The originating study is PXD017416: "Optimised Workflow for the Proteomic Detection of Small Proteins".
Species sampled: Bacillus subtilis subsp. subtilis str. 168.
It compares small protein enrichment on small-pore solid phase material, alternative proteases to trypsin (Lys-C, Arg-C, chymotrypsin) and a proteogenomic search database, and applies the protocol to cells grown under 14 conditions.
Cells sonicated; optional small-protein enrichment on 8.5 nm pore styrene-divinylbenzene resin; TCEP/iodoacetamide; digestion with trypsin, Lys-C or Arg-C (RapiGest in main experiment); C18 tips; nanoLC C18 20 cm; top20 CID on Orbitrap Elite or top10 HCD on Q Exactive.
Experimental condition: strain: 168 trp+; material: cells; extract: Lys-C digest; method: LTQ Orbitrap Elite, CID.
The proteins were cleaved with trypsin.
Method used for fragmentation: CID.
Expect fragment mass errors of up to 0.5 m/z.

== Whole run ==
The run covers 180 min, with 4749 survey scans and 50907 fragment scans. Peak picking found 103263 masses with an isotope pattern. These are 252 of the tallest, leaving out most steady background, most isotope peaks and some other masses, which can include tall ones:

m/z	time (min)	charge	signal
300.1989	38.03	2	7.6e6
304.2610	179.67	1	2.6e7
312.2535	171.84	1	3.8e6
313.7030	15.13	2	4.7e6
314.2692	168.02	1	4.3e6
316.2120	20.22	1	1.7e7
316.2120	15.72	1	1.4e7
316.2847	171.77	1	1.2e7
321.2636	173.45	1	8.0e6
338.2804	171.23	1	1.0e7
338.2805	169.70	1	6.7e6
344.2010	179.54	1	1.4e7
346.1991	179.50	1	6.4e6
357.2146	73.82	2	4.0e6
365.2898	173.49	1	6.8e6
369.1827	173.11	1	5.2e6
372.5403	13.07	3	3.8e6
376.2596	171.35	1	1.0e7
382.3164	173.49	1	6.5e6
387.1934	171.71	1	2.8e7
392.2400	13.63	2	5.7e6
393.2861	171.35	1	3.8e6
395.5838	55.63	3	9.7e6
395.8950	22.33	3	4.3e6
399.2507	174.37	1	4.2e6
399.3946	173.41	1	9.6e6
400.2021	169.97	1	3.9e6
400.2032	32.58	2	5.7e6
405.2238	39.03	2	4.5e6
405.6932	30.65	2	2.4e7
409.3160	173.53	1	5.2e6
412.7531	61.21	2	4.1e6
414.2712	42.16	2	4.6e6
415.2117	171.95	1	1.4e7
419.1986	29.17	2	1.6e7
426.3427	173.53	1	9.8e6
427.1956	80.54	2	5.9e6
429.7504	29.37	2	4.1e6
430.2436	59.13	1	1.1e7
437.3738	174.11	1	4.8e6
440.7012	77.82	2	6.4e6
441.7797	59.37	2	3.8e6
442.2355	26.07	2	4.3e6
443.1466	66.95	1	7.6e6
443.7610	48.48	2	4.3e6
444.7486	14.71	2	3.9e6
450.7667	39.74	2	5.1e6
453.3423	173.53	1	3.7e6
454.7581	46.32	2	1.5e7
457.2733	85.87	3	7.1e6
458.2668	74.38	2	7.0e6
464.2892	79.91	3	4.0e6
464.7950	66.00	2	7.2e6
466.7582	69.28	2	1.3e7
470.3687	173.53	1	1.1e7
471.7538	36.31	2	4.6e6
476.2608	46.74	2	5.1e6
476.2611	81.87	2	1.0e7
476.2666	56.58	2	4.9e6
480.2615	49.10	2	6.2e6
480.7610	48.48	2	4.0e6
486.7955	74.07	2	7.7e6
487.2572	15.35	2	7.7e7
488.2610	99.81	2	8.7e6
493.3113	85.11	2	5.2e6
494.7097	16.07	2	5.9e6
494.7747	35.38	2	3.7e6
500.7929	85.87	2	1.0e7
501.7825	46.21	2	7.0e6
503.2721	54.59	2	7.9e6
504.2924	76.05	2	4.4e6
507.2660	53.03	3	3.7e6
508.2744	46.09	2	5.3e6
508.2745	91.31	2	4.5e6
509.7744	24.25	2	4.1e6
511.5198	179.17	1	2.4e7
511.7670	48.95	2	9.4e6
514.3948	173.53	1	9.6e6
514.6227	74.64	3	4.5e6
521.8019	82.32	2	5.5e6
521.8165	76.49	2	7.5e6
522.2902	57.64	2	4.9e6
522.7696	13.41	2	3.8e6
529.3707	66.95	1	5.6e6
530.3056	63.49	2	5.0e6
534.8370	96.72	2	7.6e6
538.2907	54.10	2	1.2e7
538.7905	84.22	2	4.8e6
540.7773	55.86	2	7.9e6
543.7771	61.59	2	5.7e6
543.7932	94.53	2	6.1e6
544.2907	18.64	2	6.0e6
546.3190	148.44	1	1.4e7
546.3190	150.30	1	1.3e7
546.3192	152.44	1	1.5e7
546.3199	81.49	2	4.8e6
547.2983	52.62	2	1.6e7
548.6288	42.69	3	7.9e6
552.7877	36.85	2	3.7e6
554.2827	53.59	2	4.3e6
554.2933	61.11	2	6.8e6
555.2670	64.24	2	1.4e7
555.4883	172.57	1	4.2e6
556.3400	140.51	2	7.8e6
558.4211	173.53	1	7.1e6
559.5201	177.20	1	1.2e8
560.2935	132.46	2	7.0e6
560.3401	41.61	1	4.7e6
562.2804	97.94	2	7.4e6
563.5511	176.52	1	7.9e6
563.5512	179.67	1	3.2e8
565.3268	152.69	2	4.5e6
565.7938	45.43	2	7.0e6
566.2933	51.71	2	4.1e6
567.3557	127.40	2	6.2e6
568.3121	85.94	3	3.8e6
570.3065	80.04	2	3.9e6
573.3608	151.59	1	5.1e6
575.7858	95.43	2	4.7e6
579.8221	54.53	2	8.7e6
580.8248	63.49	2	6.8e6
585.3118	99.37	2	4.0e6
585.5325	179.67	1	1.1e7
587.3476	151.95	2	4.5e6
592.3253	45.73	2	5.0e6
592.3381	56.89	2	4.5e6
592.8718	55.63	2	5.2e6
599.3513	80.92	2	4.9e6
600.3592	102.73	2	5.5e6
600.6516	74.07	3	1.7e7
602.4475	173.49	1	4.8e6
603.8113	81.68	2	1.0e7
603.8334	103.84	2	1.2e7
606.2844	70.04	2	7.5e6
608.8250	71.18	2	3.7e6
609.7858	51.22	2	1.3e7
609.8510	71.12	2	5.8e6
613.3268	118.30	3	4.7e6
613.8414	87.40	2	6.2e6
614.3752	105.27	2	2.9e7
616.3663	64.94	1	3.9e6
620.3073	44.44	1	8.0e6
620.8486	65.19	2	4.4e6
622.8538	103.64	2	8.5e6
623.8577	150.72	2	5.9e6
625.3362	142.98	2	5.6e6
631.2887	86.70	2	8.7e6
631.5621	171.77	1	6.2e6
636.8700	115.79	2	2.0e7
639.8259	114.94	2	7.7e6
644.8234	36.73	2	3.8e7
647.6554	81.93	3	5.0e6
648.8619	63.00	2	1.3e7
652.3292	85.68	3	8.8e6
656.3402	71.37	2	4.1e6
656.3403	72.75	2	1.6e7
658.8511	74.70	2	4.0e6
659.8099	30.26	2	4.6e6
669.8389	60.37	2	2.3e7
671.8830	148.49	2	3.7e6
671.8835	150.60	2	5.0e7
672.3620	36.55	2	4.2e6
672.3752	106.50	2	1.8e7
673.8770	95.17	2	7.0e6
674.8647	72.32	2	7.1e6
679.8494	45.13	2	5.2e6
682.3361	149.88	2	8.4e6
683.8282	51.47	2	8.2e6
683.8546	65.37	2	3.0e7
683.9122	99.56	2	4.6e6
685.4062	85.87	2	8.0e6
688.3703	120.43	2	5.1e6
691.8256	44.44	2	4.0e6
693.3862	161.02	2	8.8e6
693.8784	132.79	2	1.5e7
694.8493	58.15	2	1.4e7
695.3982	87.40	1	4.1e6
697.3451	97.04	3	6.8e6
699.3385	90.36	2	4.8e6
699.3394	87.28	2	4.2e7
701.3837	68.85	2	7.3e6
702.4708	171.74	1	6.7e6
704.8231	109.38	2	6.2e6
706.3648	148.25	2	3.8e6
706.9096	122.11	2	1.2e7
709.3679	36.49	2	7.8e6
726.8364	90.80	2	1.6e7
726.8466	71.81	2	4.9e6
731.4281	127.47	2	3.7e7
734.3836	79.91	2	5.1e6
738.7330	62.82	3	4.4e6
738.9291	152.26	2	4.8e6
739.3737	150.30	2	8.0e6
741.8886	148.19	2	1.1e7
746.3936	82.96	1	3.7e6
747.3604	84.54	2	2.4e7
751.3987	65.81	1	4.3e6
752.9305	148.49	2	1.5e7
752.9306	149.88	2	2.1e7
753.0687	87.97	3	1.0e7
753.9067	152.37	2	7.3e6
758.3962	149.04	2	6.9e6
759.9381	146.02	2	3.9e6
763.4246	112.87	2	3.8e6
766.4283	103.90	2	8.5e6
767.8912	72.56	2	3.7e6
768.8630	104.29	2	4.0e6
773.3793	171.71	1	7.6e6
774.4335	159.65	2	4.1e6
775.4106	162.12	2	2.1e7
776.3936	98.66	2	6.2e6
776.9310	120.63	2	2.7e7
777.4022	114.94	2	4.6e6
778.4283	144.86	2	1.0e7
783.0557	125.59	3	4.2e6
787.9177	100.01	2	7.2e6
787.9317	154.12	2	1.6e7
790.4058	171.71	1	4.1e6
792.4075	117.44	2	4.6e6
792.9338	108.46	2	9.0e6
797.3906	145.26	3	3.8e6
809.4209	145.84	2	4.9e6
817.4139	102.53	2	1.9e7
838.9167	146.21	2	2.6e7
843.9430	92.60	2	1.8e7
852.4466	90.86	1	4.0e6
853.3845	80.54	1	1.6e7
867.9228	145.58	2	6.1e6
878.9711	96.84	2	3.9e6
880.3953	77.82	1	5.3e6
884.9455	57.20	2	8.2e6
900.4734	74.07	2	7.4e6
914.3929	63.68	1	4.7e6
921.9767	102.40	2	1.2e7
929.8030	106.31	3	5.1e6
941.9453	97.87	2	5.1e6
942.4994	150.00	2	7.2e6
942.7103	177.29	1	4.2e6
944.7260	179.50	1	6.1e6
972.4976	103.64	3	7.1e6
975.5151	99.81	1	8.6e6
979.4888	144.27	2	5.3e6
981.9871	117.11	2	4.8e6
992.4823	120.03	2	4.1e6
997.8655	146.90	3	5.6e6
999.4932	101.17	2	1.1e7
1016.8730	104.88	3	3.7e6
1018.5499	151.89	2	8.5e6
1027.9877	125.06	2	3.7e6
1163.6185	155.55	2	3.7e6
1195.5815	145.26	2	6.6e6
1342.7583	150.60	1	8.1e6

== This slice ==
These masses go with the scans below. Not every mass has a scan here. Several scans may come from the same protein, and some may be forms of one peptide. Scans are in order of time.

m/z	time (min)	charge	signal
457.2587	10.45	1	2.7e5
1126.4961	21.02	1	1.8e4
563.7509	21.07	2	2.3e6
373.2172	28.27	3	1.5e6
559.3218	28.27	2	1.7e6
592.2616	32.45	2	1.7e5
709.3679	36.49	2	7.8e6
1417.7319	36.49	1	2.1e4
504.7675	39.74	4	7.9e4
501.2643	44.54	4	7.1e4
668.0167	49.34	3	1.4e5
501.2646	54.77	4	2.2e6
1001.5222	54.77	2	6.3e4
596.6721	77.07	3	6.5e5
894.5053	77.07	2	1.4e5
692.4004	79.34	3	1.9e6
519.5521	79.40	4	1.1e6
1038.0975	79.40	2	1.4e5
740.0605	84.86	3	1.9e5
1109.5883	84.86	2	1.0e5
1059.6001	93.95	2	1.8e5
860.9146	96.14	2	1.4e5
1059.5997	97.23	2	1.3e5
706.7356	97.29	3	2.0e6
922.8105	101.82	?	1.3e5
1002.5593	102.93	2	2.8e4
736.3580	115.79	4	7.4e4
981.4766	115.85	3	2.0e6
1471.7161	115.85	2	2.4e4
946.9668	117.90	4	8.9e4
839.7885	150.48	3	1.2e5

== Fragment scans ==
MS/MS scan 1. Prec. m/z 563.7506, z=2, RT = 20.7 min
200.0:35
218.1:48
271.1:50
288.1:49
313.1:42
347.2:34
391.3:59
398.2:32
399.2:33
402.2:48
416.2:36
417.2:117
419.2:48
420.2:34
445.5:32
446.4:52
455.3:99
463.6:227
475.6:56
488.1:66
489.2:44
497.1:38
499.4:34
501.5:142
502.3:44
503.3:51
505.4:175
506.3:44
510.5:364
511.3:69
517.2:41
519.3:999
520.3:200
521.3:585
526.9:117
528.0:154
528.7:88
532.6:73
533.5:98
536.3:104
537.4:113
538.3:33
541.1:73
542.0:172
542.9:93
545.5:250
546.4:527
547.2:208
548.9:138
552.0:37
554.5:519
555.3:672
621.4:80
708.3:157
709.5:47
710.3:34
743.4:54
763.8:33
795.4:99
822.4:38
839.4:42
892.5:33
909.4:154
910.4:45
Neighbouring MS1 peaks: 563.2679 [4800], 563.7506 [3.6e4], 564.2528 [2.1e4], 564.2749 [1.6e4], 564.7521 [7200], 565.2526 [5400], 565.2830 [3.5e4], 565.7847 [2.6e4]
Labelled peaks:
- y2, 218.1
- b2-NH3, 271.1
- b2, 288.1
- b3-H2O, 399.2
- y4-NH3, 402.2
- b3, 417.2
- y4, 419.2
- b8 2+, 455.3
- y5-H2O, 488.1
- b9 2+, 519.3
- a4, 536.3
- b4-H2O, 546.4
- p-H2O 2+, 554.5
- b5, 621.4
- b6, 708.3
- b7, 795.4
- y8-NH3, 822.4
- y8, 839.4
- b8-NH3, 892.5
- b8, 909.4
- b8 M+1, 910.4
Match: MREFGSSNQA, 0.99

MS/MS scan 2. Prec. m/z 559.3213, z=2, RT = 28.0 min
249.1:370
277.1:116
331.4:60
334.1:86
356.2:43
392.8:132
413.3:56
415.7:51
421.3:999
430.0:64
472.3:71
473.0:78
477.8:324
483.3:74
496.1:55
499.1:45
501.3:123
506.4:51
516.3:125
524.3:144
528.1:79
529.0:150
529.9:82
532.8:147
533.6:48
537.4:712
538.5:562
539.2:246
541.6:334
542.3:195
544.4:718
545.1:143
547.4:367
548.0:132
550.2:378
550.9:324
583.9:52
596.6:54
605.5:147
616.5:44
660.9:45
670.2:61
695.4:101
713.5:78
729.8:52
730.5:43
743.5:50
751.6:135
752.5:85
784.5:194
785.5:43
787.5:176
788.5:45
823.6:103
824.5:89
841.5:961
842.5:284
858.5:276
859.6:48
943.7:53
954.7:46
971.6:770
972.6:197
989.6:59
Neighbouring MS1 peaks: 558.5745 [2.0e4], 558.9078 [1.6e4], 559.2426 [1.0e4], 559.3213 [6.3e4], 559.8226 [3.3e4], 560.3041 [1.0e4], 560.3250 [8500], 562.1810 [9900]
Labelled peaks:
- a2, 249.1
- b2, 277.1
- y3, 331.4
- b3, 334.1
- y7 2+, 392.8
- b4-H2O, 413.3
- y8 2+, 421.3
- y9 2+, 477.8
- p-H2O 2+, 550.2
- y5, 616.5
- y7, 784.5
- y7 M+1, 785.5
- b7, 787.5
- b7 M+1, 788.5
- y8-H2O, 823.6
- y8, 841.5
- y8 M+1, 842.5
- b8, 858.5
- b8 M+1, 859.6
- b9, 971.6
- b9 M+1, 972.6
Match: YLGPAREAIK, 0.99

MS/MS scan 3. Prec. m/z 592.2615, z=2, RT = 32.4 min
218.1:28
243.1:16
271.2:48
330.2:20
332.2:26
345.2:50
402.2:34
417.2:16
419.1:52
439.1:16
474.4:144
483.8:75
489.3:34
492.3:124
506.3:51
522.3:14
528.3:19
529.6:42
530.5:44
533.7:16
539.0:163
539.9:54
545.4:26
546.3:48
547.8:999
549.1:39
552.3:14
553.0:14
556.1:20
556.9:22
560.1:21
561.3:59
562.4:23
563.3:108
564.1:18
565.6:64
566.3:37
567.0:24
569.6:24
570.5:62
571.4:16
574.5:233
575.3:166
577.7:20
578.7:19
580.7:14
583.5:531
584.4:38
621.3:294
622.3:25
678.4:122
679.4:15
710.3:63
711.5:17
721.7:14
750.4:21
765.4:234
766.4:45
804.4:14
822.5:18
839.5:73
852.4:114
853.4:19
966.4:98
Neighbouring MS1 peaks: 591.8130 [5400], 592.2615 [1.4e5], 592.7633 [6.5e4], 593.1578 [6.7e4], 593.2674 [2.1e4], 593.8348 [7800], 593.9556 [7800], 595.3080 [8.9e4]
Relative to scan 1, the neutral mass is about 57.02 Da heavier. The peaks in common include scan 1's y2, y4 and y8. Shifted by that mass: scan 1's b2 to 345.2, b3 to 474.4, b5 to 678.4, b6 to 765.4, b7 to 852.4.
Labelled peaks:
- y2, 218.1
- y3, 332.2
- b2, 345.2
- y4-NH3, 402.2
- y4, 419.1
- b3, 474.4
- y5, 506.3
- y6-H2O, 545.4
- y6-NH3, 546.3
- b9 2+, 547.8
- y6, 563.3
- y6 M+1, 564.1
- p-H2O 2+, 583.5
- b4, 621.3
- b4 M+1, 622.3
- b5, 678.4
- b5 M+1, 679.4
- y7, 710.3
- y7 M+1, 711.5
- b6, 765.4
- b6 M+1, 766.4
- y8, 839.5
- b7, 852.4
- b7 M+1, 853.4
- b8, 966.4
Match: [Carbamidomethyl]-MREFGSSNQA, 0.75; other, 0.25

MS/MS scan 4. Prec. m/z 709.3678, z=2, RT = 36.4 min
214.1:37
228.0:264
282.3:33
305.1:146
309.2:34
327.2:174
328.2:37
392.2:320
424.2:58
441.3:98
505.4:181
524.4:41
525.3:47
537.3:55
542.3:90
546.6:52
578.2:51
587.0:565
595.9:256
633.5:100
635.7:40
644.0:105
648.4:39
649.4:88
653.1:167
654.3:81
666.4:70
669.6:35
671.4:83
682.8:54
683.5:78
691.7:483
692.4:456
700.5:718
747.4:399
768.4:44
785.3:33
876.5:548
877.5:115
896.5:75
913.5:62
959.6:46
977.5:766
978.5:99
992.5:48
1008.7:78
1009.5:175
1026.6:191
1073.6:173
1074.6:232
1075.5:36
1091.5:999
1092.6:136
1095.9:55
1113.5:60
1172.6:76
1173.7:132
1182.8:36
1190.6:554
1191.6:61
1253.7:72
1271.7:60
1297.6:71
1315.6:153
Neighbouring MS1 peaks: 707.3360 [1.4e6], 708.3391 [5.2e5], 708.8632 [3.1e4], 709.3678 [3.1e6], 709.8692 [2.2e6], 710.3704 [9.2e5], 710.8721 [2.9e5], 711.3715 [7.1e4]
Labelled peaks:
- b2, 228.0
- y3, 305.1
- b3-H2O, 309.2
- b3, 327.2
- y4, 392.2
- b4-NH3, 424.2
- b4, 441.3
- y5, 505.4
- b5-H2O, 524.4
- b5-NH3, 525.3
- y10-H2O 2+, 537.3
- b5, 542.3
- y11-H2O 2+, 587.0
- y11 2+, 595.9
- y6, 633.5
- y12-H2O 2+, 644.0
- y12 2+, 653.1
- b6-NH3, 654.3
- b6, 671.4
- p-H2O 2+, 700.5
- y7, 747.4
- b7-NH3, 768.4
- b7, 785.3
- y8, 876.5
- y8 M+1, 877.5
- b8-NH3, 896.5
- b8, 913.5
- y9-H2O, 959.6
- y9, 977.5
- y9 M+1, 978.5
- b9-NH3, 1009.5
- b9, 1026.6
- y10-H2O, 1073.6
- y10-NH3, 1074.6
- y10-NH3 M+1, 1075.5
- y10, 1091.5
- y10 M+1, 1092.6
- b10, 1113.5
- y11-NH3, 1173.7
- y11, 1190.6
- y11 M+1, 1191.6
- b12-H2O, 1253.7
- b12, 1271.7
Match: INVNTENQISSAK, 0.99

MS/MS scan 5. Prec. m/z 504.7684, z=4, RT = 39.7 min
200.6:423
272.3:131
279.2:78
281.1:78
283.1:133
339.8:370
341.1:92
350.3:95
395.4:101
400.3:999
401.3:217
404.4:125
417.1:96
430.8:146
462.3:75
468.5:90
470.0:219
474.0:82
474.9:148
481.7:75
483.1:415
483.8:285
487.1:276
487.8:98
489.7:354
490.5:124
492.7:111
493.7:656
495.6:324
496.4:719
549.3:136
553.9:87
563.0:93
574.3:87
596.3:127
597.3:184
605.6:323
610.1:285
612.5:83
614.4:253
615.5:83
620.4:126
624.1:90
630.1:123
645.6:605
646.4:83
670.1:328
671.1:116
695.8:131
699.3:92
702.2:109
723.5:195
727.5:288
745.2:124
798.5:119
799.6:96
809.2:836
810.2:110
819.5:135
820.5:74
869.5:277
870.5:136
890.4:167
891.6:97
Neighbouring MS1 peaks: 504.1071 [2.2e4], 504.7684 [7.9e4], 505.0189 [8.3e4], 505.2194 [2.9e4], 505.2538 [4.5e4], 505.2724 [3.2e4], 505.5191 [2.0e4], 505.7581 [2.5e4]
Labelled peaks:
- y5 2+, 339.8
- y3, 400.3
- y3 M+1, 401.3
- y9 2+, 574.3
- b5-H2O or b11-H2O 2+, 596.3
- b11 2+, 605.6
- y10 2+, 610.1
- b5, 614.4
- b5 M+1, 615.5
- y11 2+, 645.6
- b12 2+, 670.1
- y12 2+, 702.2
- b6, 727.5
- b7, 798.5
- b14 2+, 809.2
- b8, 869.5
- b8 M+1, 870.5
Match: [Carbamidomethyl]-AVRETLAAKPDEYDPRK, 0.80; other, 0.20

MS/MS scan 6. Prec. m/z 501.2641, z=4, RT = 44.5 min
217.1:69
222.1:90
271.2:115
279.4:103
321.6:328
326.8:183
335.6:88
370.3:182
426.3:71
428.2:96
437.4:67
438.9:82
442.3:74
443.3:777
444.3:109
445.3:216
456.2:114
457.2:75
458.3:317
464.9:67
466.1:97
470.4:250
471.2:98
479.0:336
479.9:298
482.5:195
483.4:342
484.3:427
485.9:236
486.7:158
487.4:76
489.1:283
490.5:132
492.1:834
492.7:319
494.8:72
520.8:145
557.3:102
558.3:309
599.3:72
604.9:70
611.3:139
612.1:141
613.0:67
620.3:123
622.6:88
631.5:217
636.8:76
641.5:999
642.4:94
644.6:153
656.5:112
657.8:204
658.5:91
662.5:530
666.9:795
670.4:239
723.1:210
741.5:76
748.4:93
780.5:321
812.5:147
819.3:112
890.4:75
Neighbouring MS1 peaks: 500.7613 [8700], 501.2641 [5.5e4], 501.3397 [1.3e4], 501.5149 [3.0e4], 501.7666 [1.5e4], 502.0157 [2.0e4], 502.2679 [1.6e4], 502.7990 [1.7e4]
Labelled peaks: no ion series assigned
Match: unidentified

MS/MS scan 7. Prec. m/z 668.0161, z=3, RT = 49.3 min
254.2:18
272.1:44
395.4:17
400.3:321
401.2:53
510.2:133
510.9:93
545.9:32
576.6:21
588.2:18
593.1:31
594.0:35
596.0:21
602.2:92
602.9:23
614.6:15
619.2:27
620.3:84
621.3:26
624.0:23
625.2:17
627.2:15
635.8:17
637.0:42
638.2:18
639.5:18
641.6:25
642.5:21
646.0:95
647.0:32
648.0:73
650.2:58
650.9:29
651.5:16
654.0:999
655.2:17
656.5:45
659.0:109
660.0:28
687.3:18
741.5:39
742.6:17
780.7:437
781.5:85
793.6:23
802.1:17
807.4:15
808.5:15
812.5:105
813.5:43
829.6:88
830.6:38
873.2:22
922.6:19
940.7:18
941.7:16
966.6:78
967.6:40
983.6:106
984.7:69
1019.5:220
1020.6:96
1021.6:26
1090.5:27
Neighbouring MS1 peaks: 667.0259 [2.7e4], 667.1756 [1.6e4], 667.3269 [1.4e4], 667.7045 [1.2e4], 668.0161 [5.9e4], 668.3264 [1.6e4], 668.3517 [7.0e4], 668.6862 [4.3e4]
Labelled peaks:
- y3, 400.3
- y3 M+1, 401.2
- y8 2+, 510.2
- y9 2+, 596.0
- b12-H2O 2+, 654.0
- b7, 741.5
- b7 M+1, 742.6
- b8, 812.5
- b8 M+1, 813.5
- y14-H2O 2+, 829.6
- b9, 983.6
- b9 M+1, 984.7
- y8, 1019.5
- y8 M+1, 1020.6
Match: AVRETLAAK[Carbamyl]PDEYDPRK, 0.40; other, 0.60

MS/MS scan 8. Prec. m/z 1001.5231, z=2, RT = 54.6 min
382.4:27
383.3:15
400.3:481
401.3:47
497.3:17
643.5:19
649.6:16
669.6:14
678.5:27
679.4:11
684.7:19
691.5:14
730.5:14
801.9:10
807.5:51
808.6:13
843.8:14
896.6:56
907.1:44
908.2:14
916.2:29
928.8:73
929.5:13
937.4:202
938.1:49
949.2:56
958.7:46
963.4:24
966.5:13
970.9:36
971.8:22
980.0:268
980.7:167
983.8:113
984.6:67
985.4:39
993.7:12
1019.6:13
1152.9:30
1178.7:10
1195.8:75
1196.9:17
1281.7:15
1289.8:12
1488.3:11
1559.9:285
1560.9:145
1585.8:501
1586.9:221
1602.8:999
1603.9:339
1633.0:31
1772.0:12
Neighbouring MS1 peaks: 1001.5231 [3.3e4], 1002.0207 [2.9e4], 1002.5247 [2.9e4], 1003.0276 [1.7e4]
Labelled peaks:
- y3-H2O, 382.4
- y3, 400.3
- y3 M+1, 401.3
- y5, 678.5
- y5 M+1, 679.4
- y6, 807.5
- y6 M+1, 808.6
- b16 2+, 928.8
- b9, 983.8
- b11, 1195.8
- b11 M+1, 1196.9
- b14-NH3, 1585.8
- b14-NH3 M+1, 1586.9
- b14, 1602.8
- b14 M+1, 1603.9
- y14, 1633.0
Match: [Carbamyl]-AVRETLAAKPDEYDPRK, 0.35; other, 0.65

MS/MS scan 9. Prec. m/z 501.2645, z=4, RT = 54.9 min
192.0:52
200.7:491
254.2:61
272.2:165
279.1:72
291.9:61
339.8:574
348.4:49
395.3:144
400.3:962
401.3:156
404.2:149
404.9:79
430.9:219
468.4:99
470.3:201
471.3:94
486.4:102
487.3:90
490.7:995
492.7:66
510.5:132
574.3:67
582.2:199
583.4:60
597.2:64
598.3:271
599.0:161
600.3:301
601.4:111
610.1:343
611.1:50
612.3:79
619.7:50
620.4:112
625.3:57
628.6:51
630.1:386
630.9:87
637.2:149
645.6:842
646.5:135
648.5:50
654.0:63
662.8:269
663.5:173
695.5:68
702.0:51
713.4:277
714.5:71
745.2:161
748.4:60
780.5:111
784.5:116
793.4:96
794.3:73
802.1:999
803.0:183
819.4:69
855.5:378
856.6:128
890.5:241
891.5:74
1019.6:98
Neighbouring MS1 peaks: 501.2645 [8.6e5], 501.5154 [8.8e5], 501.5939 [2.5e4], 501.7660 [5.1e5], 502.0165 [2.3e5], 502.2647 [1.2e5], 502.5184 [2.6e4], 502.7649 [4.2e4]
Labelled peaks:
- y3 2+, 200.7
- y5 2+, 339.8
- y3, 400.3
- y3 M+1, 401.3
- y6 2+, 404.2
- y11 3+, 430.9
- y12 3+, 468.4
- b9 2+, 492.7
- y8 2+, 510.5
- y9 2+, 574.3
- b5-H2O, 582.2
- y15 3+, 597.2
- b11 2+, 598.3
- b5, 600.3
- b5 M+1, 601.4
- y10 2+, 610.1
- y16 3+, 630.1
- y11 2+, 645.6
- b12-H2O 2+, 654.0
- b12 2+, 662.8
- b6-H2O, 695.5
- y12 2+, 702.0
- b6, 713.4
- b6 M+1, 714.5
- b7, 784.5
- b14 2+, 802.1
- b8, 855.5
- b8 M+1, 856.6
- y8, 1019.6
Match: [Carbamyl]-AVRETLAAKPDEYDPRK, 0.80; other, 0.20

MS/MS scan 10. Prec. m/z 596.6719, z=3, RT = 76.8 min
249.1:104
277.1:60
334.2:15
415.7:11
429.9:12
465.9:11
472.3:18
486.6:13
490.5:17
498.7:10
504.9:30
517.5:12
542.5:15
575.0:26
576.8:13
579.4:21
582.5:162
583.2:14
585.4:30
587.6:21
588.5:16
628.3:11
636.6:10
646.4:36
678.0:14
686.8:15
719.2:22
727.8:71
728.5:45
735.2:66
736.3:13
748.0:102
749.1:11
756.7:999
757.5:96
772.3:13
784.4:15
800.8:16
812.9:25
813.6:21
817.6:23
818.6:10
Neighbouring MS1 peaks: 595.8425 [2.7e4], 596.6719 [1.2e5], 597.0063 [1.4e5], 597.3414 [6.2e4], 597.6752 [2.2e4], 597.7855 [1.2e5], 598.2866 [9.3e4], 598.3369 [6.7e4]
Labelled peaks:
- a2, 249.1
- b2, 277.1
- y14 3+, 504.9
- y6, 646.4
- y14 2+, 756.7
- y7, 817.6
- y7 M+1, 818.6
Match: YLGPAREAIK[Carbamyl]ETVIGK, 0.90

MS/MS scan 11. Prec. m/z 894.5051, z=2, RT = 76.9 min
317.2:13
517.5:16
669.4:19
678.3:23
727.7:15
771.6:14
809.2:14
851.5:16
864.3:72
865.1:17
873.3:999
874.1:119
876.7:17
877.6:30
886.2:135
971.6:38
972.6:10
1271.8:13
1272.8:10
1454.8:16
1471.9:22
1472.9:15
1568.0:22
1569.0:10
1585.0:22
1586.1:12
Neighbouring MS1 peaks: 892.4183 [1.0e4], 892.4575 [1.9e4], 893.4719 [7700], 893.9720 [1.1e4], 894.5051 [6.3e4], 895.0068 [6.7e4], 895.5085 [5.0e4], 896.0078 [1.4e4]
Labelled peaks:
- y5, 517.5
- b9, 971.6
- b9 M+1, 972.6
- b11, 1271.8
- b11 M+1, 1272.8
- b13, 1471.9
- b13 M+1, 1472.9
- b14-NH3, 1568.0
- b14-NH3 M+1, 1569.0
- b14, 1585.0
- b14 M+1, 1586.1
Match: YLGPAREAIK[Carbamyl]ETVIGK, 0.30; other, 0.70

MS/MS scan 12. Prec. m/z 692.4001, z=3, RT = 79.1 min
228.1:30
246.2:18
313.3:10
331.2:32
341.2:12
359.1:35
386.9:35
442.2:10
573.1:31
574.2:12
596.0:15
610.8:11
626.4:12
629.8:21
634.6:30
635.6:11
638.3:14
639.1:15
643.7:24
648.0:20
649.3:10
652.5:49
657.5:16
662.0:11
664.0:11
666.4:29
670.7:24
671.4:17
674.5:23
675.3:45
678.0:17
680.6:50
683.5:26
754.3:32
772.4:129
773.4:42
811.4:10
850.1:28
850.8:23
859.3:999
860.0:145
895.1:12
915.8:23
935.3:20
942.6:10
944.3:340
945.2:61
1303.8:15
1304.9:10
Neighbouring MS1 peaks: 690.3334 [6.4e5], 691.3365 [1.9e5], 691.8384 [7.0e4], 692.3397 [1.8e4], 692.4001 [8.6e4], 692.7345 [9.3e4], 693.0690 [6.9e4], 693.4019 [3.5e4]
Labelled peaks:
- b3-H2O, 228.1
- b4, 359.1
- y17 3+, 573.1
- y19 3+, 629.8
- b14 2+, 652.5
- y6, 675.3
- y7, 772.4
- y7 M+1, 773.4
- y17-H2O 2+, 850.1
- y17 2+, 859.3
- y18 2+, 915.8
- y19 2+, 944.3
Match: STGLPLVLHGGTGIPTADIKK, 0.99

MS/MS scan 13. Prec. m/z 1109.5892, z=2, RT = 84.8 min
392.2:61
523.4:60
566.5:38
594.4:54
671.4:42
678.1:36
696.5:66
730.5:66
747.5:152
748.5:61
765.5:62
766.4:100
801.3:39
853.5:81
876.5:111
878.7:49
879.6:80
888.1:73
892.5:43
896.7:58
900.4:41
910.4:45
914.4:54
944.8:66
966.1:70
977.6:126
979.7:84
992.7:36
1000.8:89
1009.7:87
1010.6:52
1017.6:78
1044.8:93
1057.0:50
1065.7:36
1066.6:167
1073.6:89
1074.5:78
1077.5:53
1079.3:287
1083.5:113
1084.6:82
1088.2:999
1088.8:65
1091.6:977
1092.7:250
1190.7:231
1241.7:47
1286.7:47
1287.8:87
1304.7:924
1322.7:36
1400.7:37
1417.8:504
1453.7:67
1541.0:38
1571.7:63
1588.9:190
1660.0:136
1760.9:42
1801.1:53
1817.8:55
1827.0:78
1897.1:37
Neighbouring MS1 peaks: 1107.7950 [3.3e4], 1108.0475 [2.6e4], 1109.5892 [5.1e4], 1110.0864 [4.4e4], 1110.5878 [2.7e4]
Compared with scan 4, the neutral mass is about 800.44 Da heavier. The peaks in common include scan 4's y4, y7, y8, y9, y10 and y11. Moved by the same mass: that scan's b4 to 1241.7 (b12 here), b9 to 1827.0 (b17 here).
Labelled peaks:
- y4, 392.2
- y7-NH3, 730.5
- y7, 747.5
- y7 M+1, 748.5
- y8, 876.5
- b9-H2O, 896.7
- y18 2+, 966.1
- y9, 977.6
- y19 2+, 1009.7
- y10-H2O, 1073.6
- y10, 1091.6
- y10 M+1, 1092.7
- y11, 1190.7
- b12, 1241.7
- y12-H2O, 1286.7
- y12, 1304.7
- y13-NH3, 1400.7
- y13, 1417.8
- b14-H2O, 1453.7
- y14, 1588.9
- y15, 1660.0
- y16, 1760.9
- y17-NH3, 1801.1
- b17, 1827.0
- b18-NH3, 1897.1
Match: SISLGTAK[Carbamyl]INVNTENQISSAK, 0.90

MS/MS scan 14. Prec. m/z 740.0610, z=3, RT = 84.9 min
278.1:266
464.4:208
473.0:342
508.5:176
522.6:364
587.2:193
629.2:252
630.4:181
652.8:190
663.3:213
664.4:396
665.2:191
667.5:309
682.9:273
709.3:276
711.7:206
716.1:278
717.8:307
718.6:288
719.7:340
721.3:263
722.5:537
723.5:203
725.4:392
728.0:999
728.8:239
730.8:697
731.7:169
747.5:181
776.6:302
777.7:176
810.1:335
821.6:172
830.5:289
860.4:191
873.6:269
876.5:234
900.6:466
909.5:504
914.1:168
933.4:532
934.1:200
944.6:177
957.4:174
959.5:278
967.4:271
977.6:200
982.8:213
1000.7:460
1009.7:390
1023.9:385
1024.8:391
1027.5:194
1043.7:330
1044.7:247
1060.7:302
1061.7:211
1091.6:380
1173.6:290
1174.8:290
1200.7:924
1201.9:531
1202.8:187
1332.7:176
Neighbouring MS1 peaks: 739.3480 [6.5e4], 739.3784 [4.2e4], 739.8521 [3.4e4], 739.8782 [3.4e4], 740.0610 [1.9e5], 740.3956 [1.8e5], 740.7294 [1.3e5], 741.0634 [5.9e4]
The same neutral mass as scan 13, in a different charge state and at about the same time. The peaks in common include that scan's y7, y8, y9, y10 and y19 2+.
Labelled peaks:
- y12 2+, 652.8
- y13 2+, 709.3
- y7, 747.5
- y15-H2O 2+, 821.6
- y15 2+, 830.5
- y8, 876.5
- y17 2+, 909.5
- b17 2+, 914.1
- y9-H2O, 959.5
- y9, 977.6
- y19 2+, 1009.7
- b20-H2O 2+, 1027.5
- y10, 1091.6
- y11-NH3, 1173.6
Match: SISLGTAK[Carbamyl]INVNTENQISSAK, 0.75; other, 0.25

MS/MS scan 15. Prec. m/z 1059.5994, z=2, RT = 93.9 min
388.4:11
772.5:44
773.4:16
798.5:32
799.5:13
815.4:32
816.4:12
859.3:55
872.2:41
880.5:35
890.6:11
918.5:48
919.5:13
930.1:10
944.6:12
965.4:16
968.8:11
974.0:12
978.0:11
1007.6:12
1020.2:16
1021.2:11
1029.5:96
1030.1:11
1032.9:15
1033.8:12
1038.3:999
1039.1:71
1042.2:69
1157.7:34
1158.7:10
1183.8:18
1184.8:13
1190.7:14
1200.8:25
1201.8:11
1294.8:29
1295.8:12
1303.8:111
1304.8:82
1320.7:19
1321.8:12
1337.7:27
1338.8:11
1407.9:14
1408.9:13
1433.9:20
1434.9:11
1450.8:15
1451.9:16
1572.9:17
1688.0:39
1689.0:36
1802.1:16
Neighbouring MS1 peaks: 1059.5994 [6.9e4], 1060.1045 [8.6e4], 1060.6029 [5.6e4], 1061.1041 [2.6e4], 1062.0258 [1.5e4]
Labelled peaks:
- y7-NH3, 798.5
- y7-NH3 M+1, 799.5
- y7, 815.4
- y7 M+1, 816.4
- y17 2+, 880.5
- b9, 918.5
- b9 M+1, 919.5
- y12, 1200.8
- y12 M+1, 1201.8
- b14, 1303.8
- b14 M+1, 1304.8
- y13, 1337.7
- y13 M+1, 1338.8
- y14-NH3, 1433.9
- y14-NH3 M+1, 1434.9
- b18, 1688.0
- b18 M+1, 1689.0
Match: STGLPLVLHGGTGIPTADIK[Carbamyl]K, 0.75; STGLPLVLHGGTGIPTADIKK[Carbamyl], 0.05; other, 0.20
Same sequence; the site is what is uncertain.

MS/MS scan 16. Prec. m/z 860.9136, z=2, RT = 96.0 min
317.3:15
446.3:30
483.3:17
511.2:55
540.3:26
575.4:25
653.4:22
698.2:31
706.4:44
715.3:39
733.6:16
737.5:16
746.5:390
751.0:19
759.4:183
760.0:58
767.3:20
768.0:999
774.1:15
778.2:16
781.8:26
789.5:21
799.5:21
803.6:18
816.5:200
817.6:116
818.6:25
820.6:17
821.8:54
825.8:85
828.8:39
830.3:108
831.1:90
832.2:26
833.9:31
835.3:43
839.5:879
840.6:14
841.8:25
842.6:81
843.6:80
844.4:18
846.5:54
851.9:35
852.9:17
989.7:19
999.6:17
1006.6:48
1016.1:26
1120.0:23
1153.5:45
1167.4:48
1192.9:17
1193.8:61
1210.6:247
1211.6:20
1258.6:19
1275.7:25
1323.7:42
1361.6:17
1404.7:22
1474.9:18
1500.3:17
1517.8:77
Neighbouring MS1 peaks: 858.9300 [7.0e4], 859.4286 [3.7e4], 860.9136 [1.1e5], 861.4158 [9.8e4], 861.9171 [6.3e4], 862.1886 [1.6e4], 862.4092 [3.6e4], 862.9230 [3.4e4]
Labelled peaks:
- y3, 317.3
- y4, 446.3
- b5, 511.2
- a6, 540.3
- y5, 575.4
- y11-H2O 2+, 653.4
- y6, 706.4
- b7, 715.3
- y13 2+, 768.0
- y7, 835.3
- p-H2O 2+, 851.9
- y8, 1006.6
- y9, 1153.5
- y10, 1210.6
- y10 M+1, 1211.6
- b11-NH3, 1258.6
- b11, 1275.7
- y11, 1323.7
- b12, 1404.7
Match: GEPNLGFK[Carbamyl]EMEEIGK, 0.90

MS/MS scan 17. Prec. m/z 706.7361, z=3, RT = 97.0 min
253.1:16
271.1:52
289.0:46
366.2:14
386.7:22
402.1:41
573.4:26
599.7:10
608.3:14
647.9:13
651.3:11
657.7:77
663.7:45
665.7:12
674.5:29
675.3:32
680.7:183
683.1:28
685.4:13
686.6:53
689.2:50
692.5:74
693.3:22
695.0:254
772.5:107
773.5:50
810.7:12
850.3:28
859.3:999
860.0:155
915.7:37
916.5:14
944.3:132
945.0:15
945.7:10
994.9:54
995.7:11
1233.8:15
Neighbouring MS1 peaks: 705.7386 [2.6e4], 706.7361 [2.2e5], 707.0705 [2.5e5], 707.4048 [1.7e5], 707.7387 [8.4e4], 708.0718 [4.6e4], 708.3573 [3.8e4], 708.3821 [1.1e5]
Labelled peaks:
- b3-H2O, 271.1
- b3, 289.0
- b4, 402.1
- y6, 675.3
- y7, 772.5
- y7 M+1, 773.5
- y17 2+, 859.3
- y18 2+, 915.7
- y19 2+, 944.3
- y20 2+, 994.9
Match: [Carbamyl]-STGLPLVLHGGTGIPTADIKK, 0.40; other, 0.60

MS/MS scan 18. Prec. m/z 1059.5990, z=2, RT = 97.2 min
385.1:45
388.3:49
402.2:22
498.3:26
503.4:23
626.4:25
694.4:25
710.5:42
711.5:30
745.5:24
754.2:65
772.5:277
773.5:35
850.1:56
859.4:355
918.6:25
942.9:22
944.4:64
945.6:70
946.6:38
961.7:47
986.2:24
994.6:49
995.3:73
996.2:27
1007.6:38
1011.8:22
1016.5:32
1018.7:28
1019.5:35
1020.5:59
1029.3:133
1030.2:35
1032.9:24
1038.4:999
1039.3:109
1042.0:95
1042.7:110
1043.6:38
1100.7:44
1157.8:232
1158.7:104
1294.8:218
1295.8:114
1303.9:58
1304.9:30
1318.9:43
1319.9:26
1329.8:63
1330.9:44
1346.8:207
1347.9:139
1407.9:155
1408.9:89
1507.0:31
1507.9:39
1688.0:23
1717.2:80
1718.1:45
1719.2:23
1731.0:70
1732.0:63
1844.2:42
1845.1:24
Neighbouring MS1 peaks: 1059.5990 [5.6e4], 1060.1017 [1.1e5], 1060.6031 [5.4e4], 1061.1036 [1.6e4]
Compared with scan 12, this peptide measures about 43.00 Da heavier. The peaks in common include scan 12's y7 and y17 2+. Moved by the same mass: scan 12's b4 to 402.2.
Labelled peaks:
- y3, 388.3
- b4, 402.2
- y4, 503.4
- b7-NH3, 694.4
- b7, 711.5
- y15 2+, 754.2
- y7, 772.5
- y7 M+1, 773.5
- y17 2+, 859.4
- b9, 961.7
- y20 2+, 994.6
- b10, 1018.7
- y11, 1100.7
- y12, 1157.8
- y13, 1294.8
- y13 M+1, 1295.8
- a14, 1318.9
- b14-NH3, 1329.8
- b14-NH3 M+1, 1330.9
- b14, 1346.8
- b14 M+1, 1347.9
- y14, 1407.9
- y14 M+1, 1408.9
- y15, 1507.0
- y17, 1717.2
- y17 M+1, 1718.1
- b18, 1731.0
- b18 M+1, 1732.0
- b19, 1844.2
- b19 M+1, 1845.1
Match: [Carbamyl]-STGLPLVLHGGTGIPTADIKK, 0.80; other, 0.20

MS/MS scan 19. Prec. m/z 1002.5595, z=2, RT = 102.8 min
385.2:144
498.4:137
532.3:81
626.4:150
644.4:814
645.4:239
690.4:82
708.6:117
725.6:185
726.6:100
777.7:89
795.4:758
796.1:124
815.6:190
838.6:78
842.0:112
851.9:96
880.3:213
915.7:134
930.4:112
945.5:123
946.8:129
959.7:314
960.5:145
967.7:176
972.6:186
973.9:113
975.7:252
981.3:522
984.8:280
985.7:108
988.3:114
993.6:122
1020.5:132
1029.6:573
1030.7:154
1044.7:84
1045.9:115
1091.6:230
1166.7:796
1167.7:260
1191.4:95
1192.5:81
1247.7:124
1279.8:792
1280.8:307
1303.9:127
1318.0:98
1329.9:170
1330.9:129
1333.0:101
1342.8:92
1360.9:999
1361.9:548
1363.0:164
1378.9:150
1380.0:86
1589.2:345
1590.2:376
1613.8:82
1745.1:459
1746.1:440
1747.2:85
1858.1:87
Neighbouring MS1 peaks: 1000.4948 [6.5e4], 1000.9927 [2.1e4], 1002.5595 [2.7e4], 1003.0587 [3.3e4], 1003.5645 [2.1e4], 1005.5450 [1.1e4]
Labelled peaks:
- b6, 626.4
- y6, 644.4
- y6 M+1, 645.4
- b7, 725.6
- b7 M+1, 726.6
- y16 2+, 795.4
- b17 2+, 815.6
- b8, 838.6
- y18 2+, 880.3
- y9, 915.7
- y10, 972.6
- b9, 975.7
- p-H2O 2+, 993.6
- y11, 1029.6
- y11 M+1, 1030.7
- y12, 1166.7
- y12 M+1, 1167.7
- b13, 1247.7
- y13, 1279.8
- y13 M+1, 1280.8
- b14-H2O, 1342.8
- b14, 1360.9
- b14 M+1, 1361.9
- y14, 1378.9
- y14 M+1, 1380.0
- y16, 1589.2
- y16 M+1, 1590.2
- b18, 1745.1
- b18 M+1, 1746.1
- b19, 1858.1
Match: [Carbamidomethyl]-STGLPLVLHGGTGIPTADIK, 0.80; other, 0.20

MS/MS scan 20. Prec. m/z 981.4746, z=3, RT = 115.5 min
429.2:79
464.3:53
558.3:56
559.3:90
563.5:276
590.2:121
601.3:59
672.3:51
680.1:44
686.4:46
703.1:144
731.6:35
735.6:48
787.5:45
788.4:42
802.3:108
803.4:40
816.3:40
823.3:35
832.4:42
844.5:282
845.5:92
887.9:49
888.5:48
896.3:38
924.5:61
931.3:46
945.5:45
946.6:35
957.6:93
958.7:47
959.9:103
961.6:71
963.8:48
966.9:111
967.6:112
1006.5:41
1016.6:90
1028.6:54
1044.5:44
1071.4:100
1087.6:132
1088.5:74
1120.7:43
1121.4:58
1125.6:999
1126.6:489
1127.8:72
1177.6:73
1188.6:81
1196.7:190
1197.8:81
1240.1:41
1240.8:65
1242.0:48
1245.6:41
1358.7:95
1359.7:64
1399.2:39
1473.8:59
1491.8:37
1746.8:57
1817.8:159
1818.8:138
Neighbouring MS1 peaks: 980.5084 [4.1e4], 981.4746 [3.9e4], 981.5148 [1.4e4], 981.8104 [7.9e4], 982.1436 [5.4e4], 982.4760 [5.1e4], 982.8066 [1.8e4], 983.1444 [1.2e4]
Labelled peaks:
- y4, 464.3
- y11 2+, 563.5
- b4, 590.2
- y5, 601.3
- y14 2+, 735.6
- y7, 787.5
- b6, 802.3
- b6 M+1, 803.4
- y8, 844.5
- y8 M+1, 845.5
- b7, 931.3
- y9, 957.6
- y9 M+1, 958.7
- y19 2+, 1006.5
- y10, 1028.6
- y20 2+, 1071.4
- b8, 1087.6
- b8 M+1, 1088.5
- y21 2+, 1120.7
- y11, 1125.6
- y11 M+1, 1126.6
- b9, 1188.6
- y12, 1196.7
- y12 M+1, 1197.8
- b22 2+, 1240.1
- b10, 1245.6
- b11, 1358.7
- b11 M+1, 1359.7
- b12, 1473.8
- b14, 1746.8
- b15, 1817.8
- b15 M+1, 1818.8
Match: [Carbamyl]-EC[Carbamidomethyl]QELVERTGIDC[Carbamidomethyl]LAPALGSVHGPYK, 0.90

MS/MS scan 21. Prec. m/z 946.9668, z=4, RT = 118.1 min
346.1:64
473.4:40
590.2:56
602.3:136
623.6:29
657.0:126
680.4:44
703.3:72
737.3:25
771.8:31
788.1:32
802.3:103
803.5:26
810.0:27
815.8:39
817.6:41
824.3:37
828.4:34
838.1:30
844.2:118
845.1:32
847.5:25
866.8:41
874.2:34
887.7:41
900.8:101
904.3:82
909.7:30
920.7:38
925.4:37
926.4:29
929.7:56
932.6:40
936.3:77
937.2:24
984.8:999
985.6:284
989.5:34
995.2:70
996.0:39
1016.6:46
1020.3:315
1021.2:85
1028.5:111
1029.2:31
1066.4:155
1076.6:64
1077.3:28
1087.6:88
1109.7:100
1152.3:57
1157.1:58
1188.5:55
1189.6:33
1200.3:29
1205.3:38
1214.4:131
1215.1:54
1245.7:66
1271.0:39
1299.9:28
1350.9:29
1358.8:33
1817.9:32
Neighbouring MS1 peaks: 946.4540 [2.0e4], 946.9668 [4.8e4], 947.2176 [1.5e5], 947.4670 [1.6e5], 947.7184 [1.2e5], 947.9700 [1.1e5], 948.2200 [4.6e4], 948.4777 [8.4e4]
Against scan 20, the neutral mass is about 842.44 Da heavier. Recurring here: scan 20's b4, b6, b8, b9, b10, b11 and b15. Moved by the same mass, divided by the ion's charge: that scan's y11 2+ to 984.8 (y19 2+ here).
Labelled peaks:
- b4, 590.2
- y19 3+, 657.0
- b5, 703.3
- b12 2+, 737.3
- b6, 802.3
- b6 M+1, 803.5
- b13 2+, 817.6
- y16 2+, 844.2
- y17 2+, 900.8
- b15 2+, 909.7
- y18 2+, 936.3
- y19 2+, 984.8
- y9, 989.5
- y20 2+, 1020.3
- y29 3+, 1028.5
- y21 2+, 1076.6
- b8, 1087.6
- b9, 1188.5
- b9 M+1, 1189.6
- y23 2+, 1214.4
- b10, 1245.7
- y24 2+, 1271.0
- b11, 1358.8
- b15, 1817.9
Match: [Carbamyl]-EC[Carbamidomethyl]QELVERTGIDC[Carbamidomethyl]LAPALGSVHGPYKGEPNLGFK, 0.90

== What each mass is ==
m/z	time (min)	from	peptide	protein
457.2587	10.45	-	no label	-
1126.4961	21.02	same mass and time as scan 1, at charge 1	MREFGSSNQA	fbaA
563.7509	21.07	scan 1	MREFGSSNQA	fbaA
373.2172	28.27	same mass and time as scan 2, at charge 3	YLGPAREAIK	fbaA
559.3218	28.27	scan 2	YLGPAREAIK	fbaA
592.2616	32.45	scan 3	[Carbamidomethyl]-MREFGSSNQA (uncertain)	fbaA, if the peptide is right
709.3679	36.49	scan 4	INVNTENQISSAK	fbaA
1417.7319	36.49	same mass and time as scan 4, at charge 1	INVNTENQISSAK	fbaA
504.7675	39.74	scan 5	[Carbamidomethyl]-AVRETLAAKPDEYDPRK (uncertain)	fbaA, if the peptide is right
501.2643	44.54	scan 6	no label	-
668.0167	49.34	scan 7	AVRETLAAK[Carbamyl]PDEYDPRK (only a guess)	fbaA, if the peptide is right
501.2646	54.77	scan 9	[Carbamyl]-AVRETLAAKPDEYDPRK (uncertain)	fbaA, if the peptide is right
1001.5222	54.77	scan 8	[Carbamyl]-AVRETLAAKPDEYDPRK (only a guess)	fbaA, if the peptide is right
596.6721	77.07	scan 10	YLGPAREAIK[Carbamyl]ETVIGK	fbaA
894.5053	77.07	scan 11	YLGPAREAIK[Carbamyl]ETVIGK (only a guess)	fbaA, if the peptide is right
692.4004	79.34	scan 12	STGLPLVLHGGTGIPTADIKK	fbaA
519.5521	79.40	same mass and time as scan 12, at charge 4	STGLPLVLHGGTGIPTADIKK	fbaA
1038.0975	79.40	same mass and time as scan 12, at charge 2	STGLPLVLHGGTGIPTADIKK	fbaA
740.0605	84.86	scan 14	SISLGTAK[Carbamyl]INVNTENQISSAK (uncertain)	fbaA, if the peptide is right
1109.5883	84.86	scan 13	SISLGTAK[Carbamyl]INVNTENQISSAK	fbaA
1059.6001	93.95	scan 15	STGLPLVLHGGTGIPTADIK[Carbamyl]K (site uncertain)	fbaA
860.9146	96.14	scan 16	GEPNLGFK[Carbamyl]EMEEIGK	fbaA
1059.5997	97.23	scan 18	[Carbamyl]-STGLPLVLHGGTGIPTADIKK (uncertain)	fbaA, if the peptide is right
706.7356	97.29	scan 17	[Carbamyl]-STGLPLVLHGGTGIPTADIKK (only a guess)	fbaA, if the peptide is right
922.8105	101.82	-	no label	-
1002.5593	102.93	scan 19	[Carbamidomethyl]-STGLPLVLHGGTGIPTADIK (uncertain)	fbaA, if the peptide is right
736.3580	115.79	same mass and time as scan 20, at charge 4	[Carbamyl]-EC[Carbamidomethyl]QELVERTGIDC[Carbamidomethyl]LAPALGSVHGPYK	fbaA
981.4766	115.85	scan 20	[Carbamyl]-EC[Carbamidomethyl]QELVERTGIDC[Carbamidomethyl]LAPALGSVHGPYK	fbaA
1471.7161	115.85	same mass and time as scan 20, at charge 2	[Carbamyl]-EC[Carbamidomethyl]QELVERTGIDC[Carbamidomethyl]LAPALGSVHGPYK	fbaA
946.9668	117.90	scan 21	[Carbamyl]-EC[Carbamidomethyl]QELVERTGIDC[Carbamidomethyl]LAPALGSVHGPYKGEPNLGFK	fbaA
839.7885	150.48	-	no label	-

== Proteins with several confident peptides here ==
- Scans 1, 2, 4, 10, 12, 13, 15, 16, 20 and 21: 9 peptides of Probable fructose-bisphosphate aldolase (fbaA, P13243). These scans cover residues 160-242 and 260-285 of its 285 residues. Scans 3, 5, 7, 8, 9, 11, 14, 17, 18 and 19 may belong here too.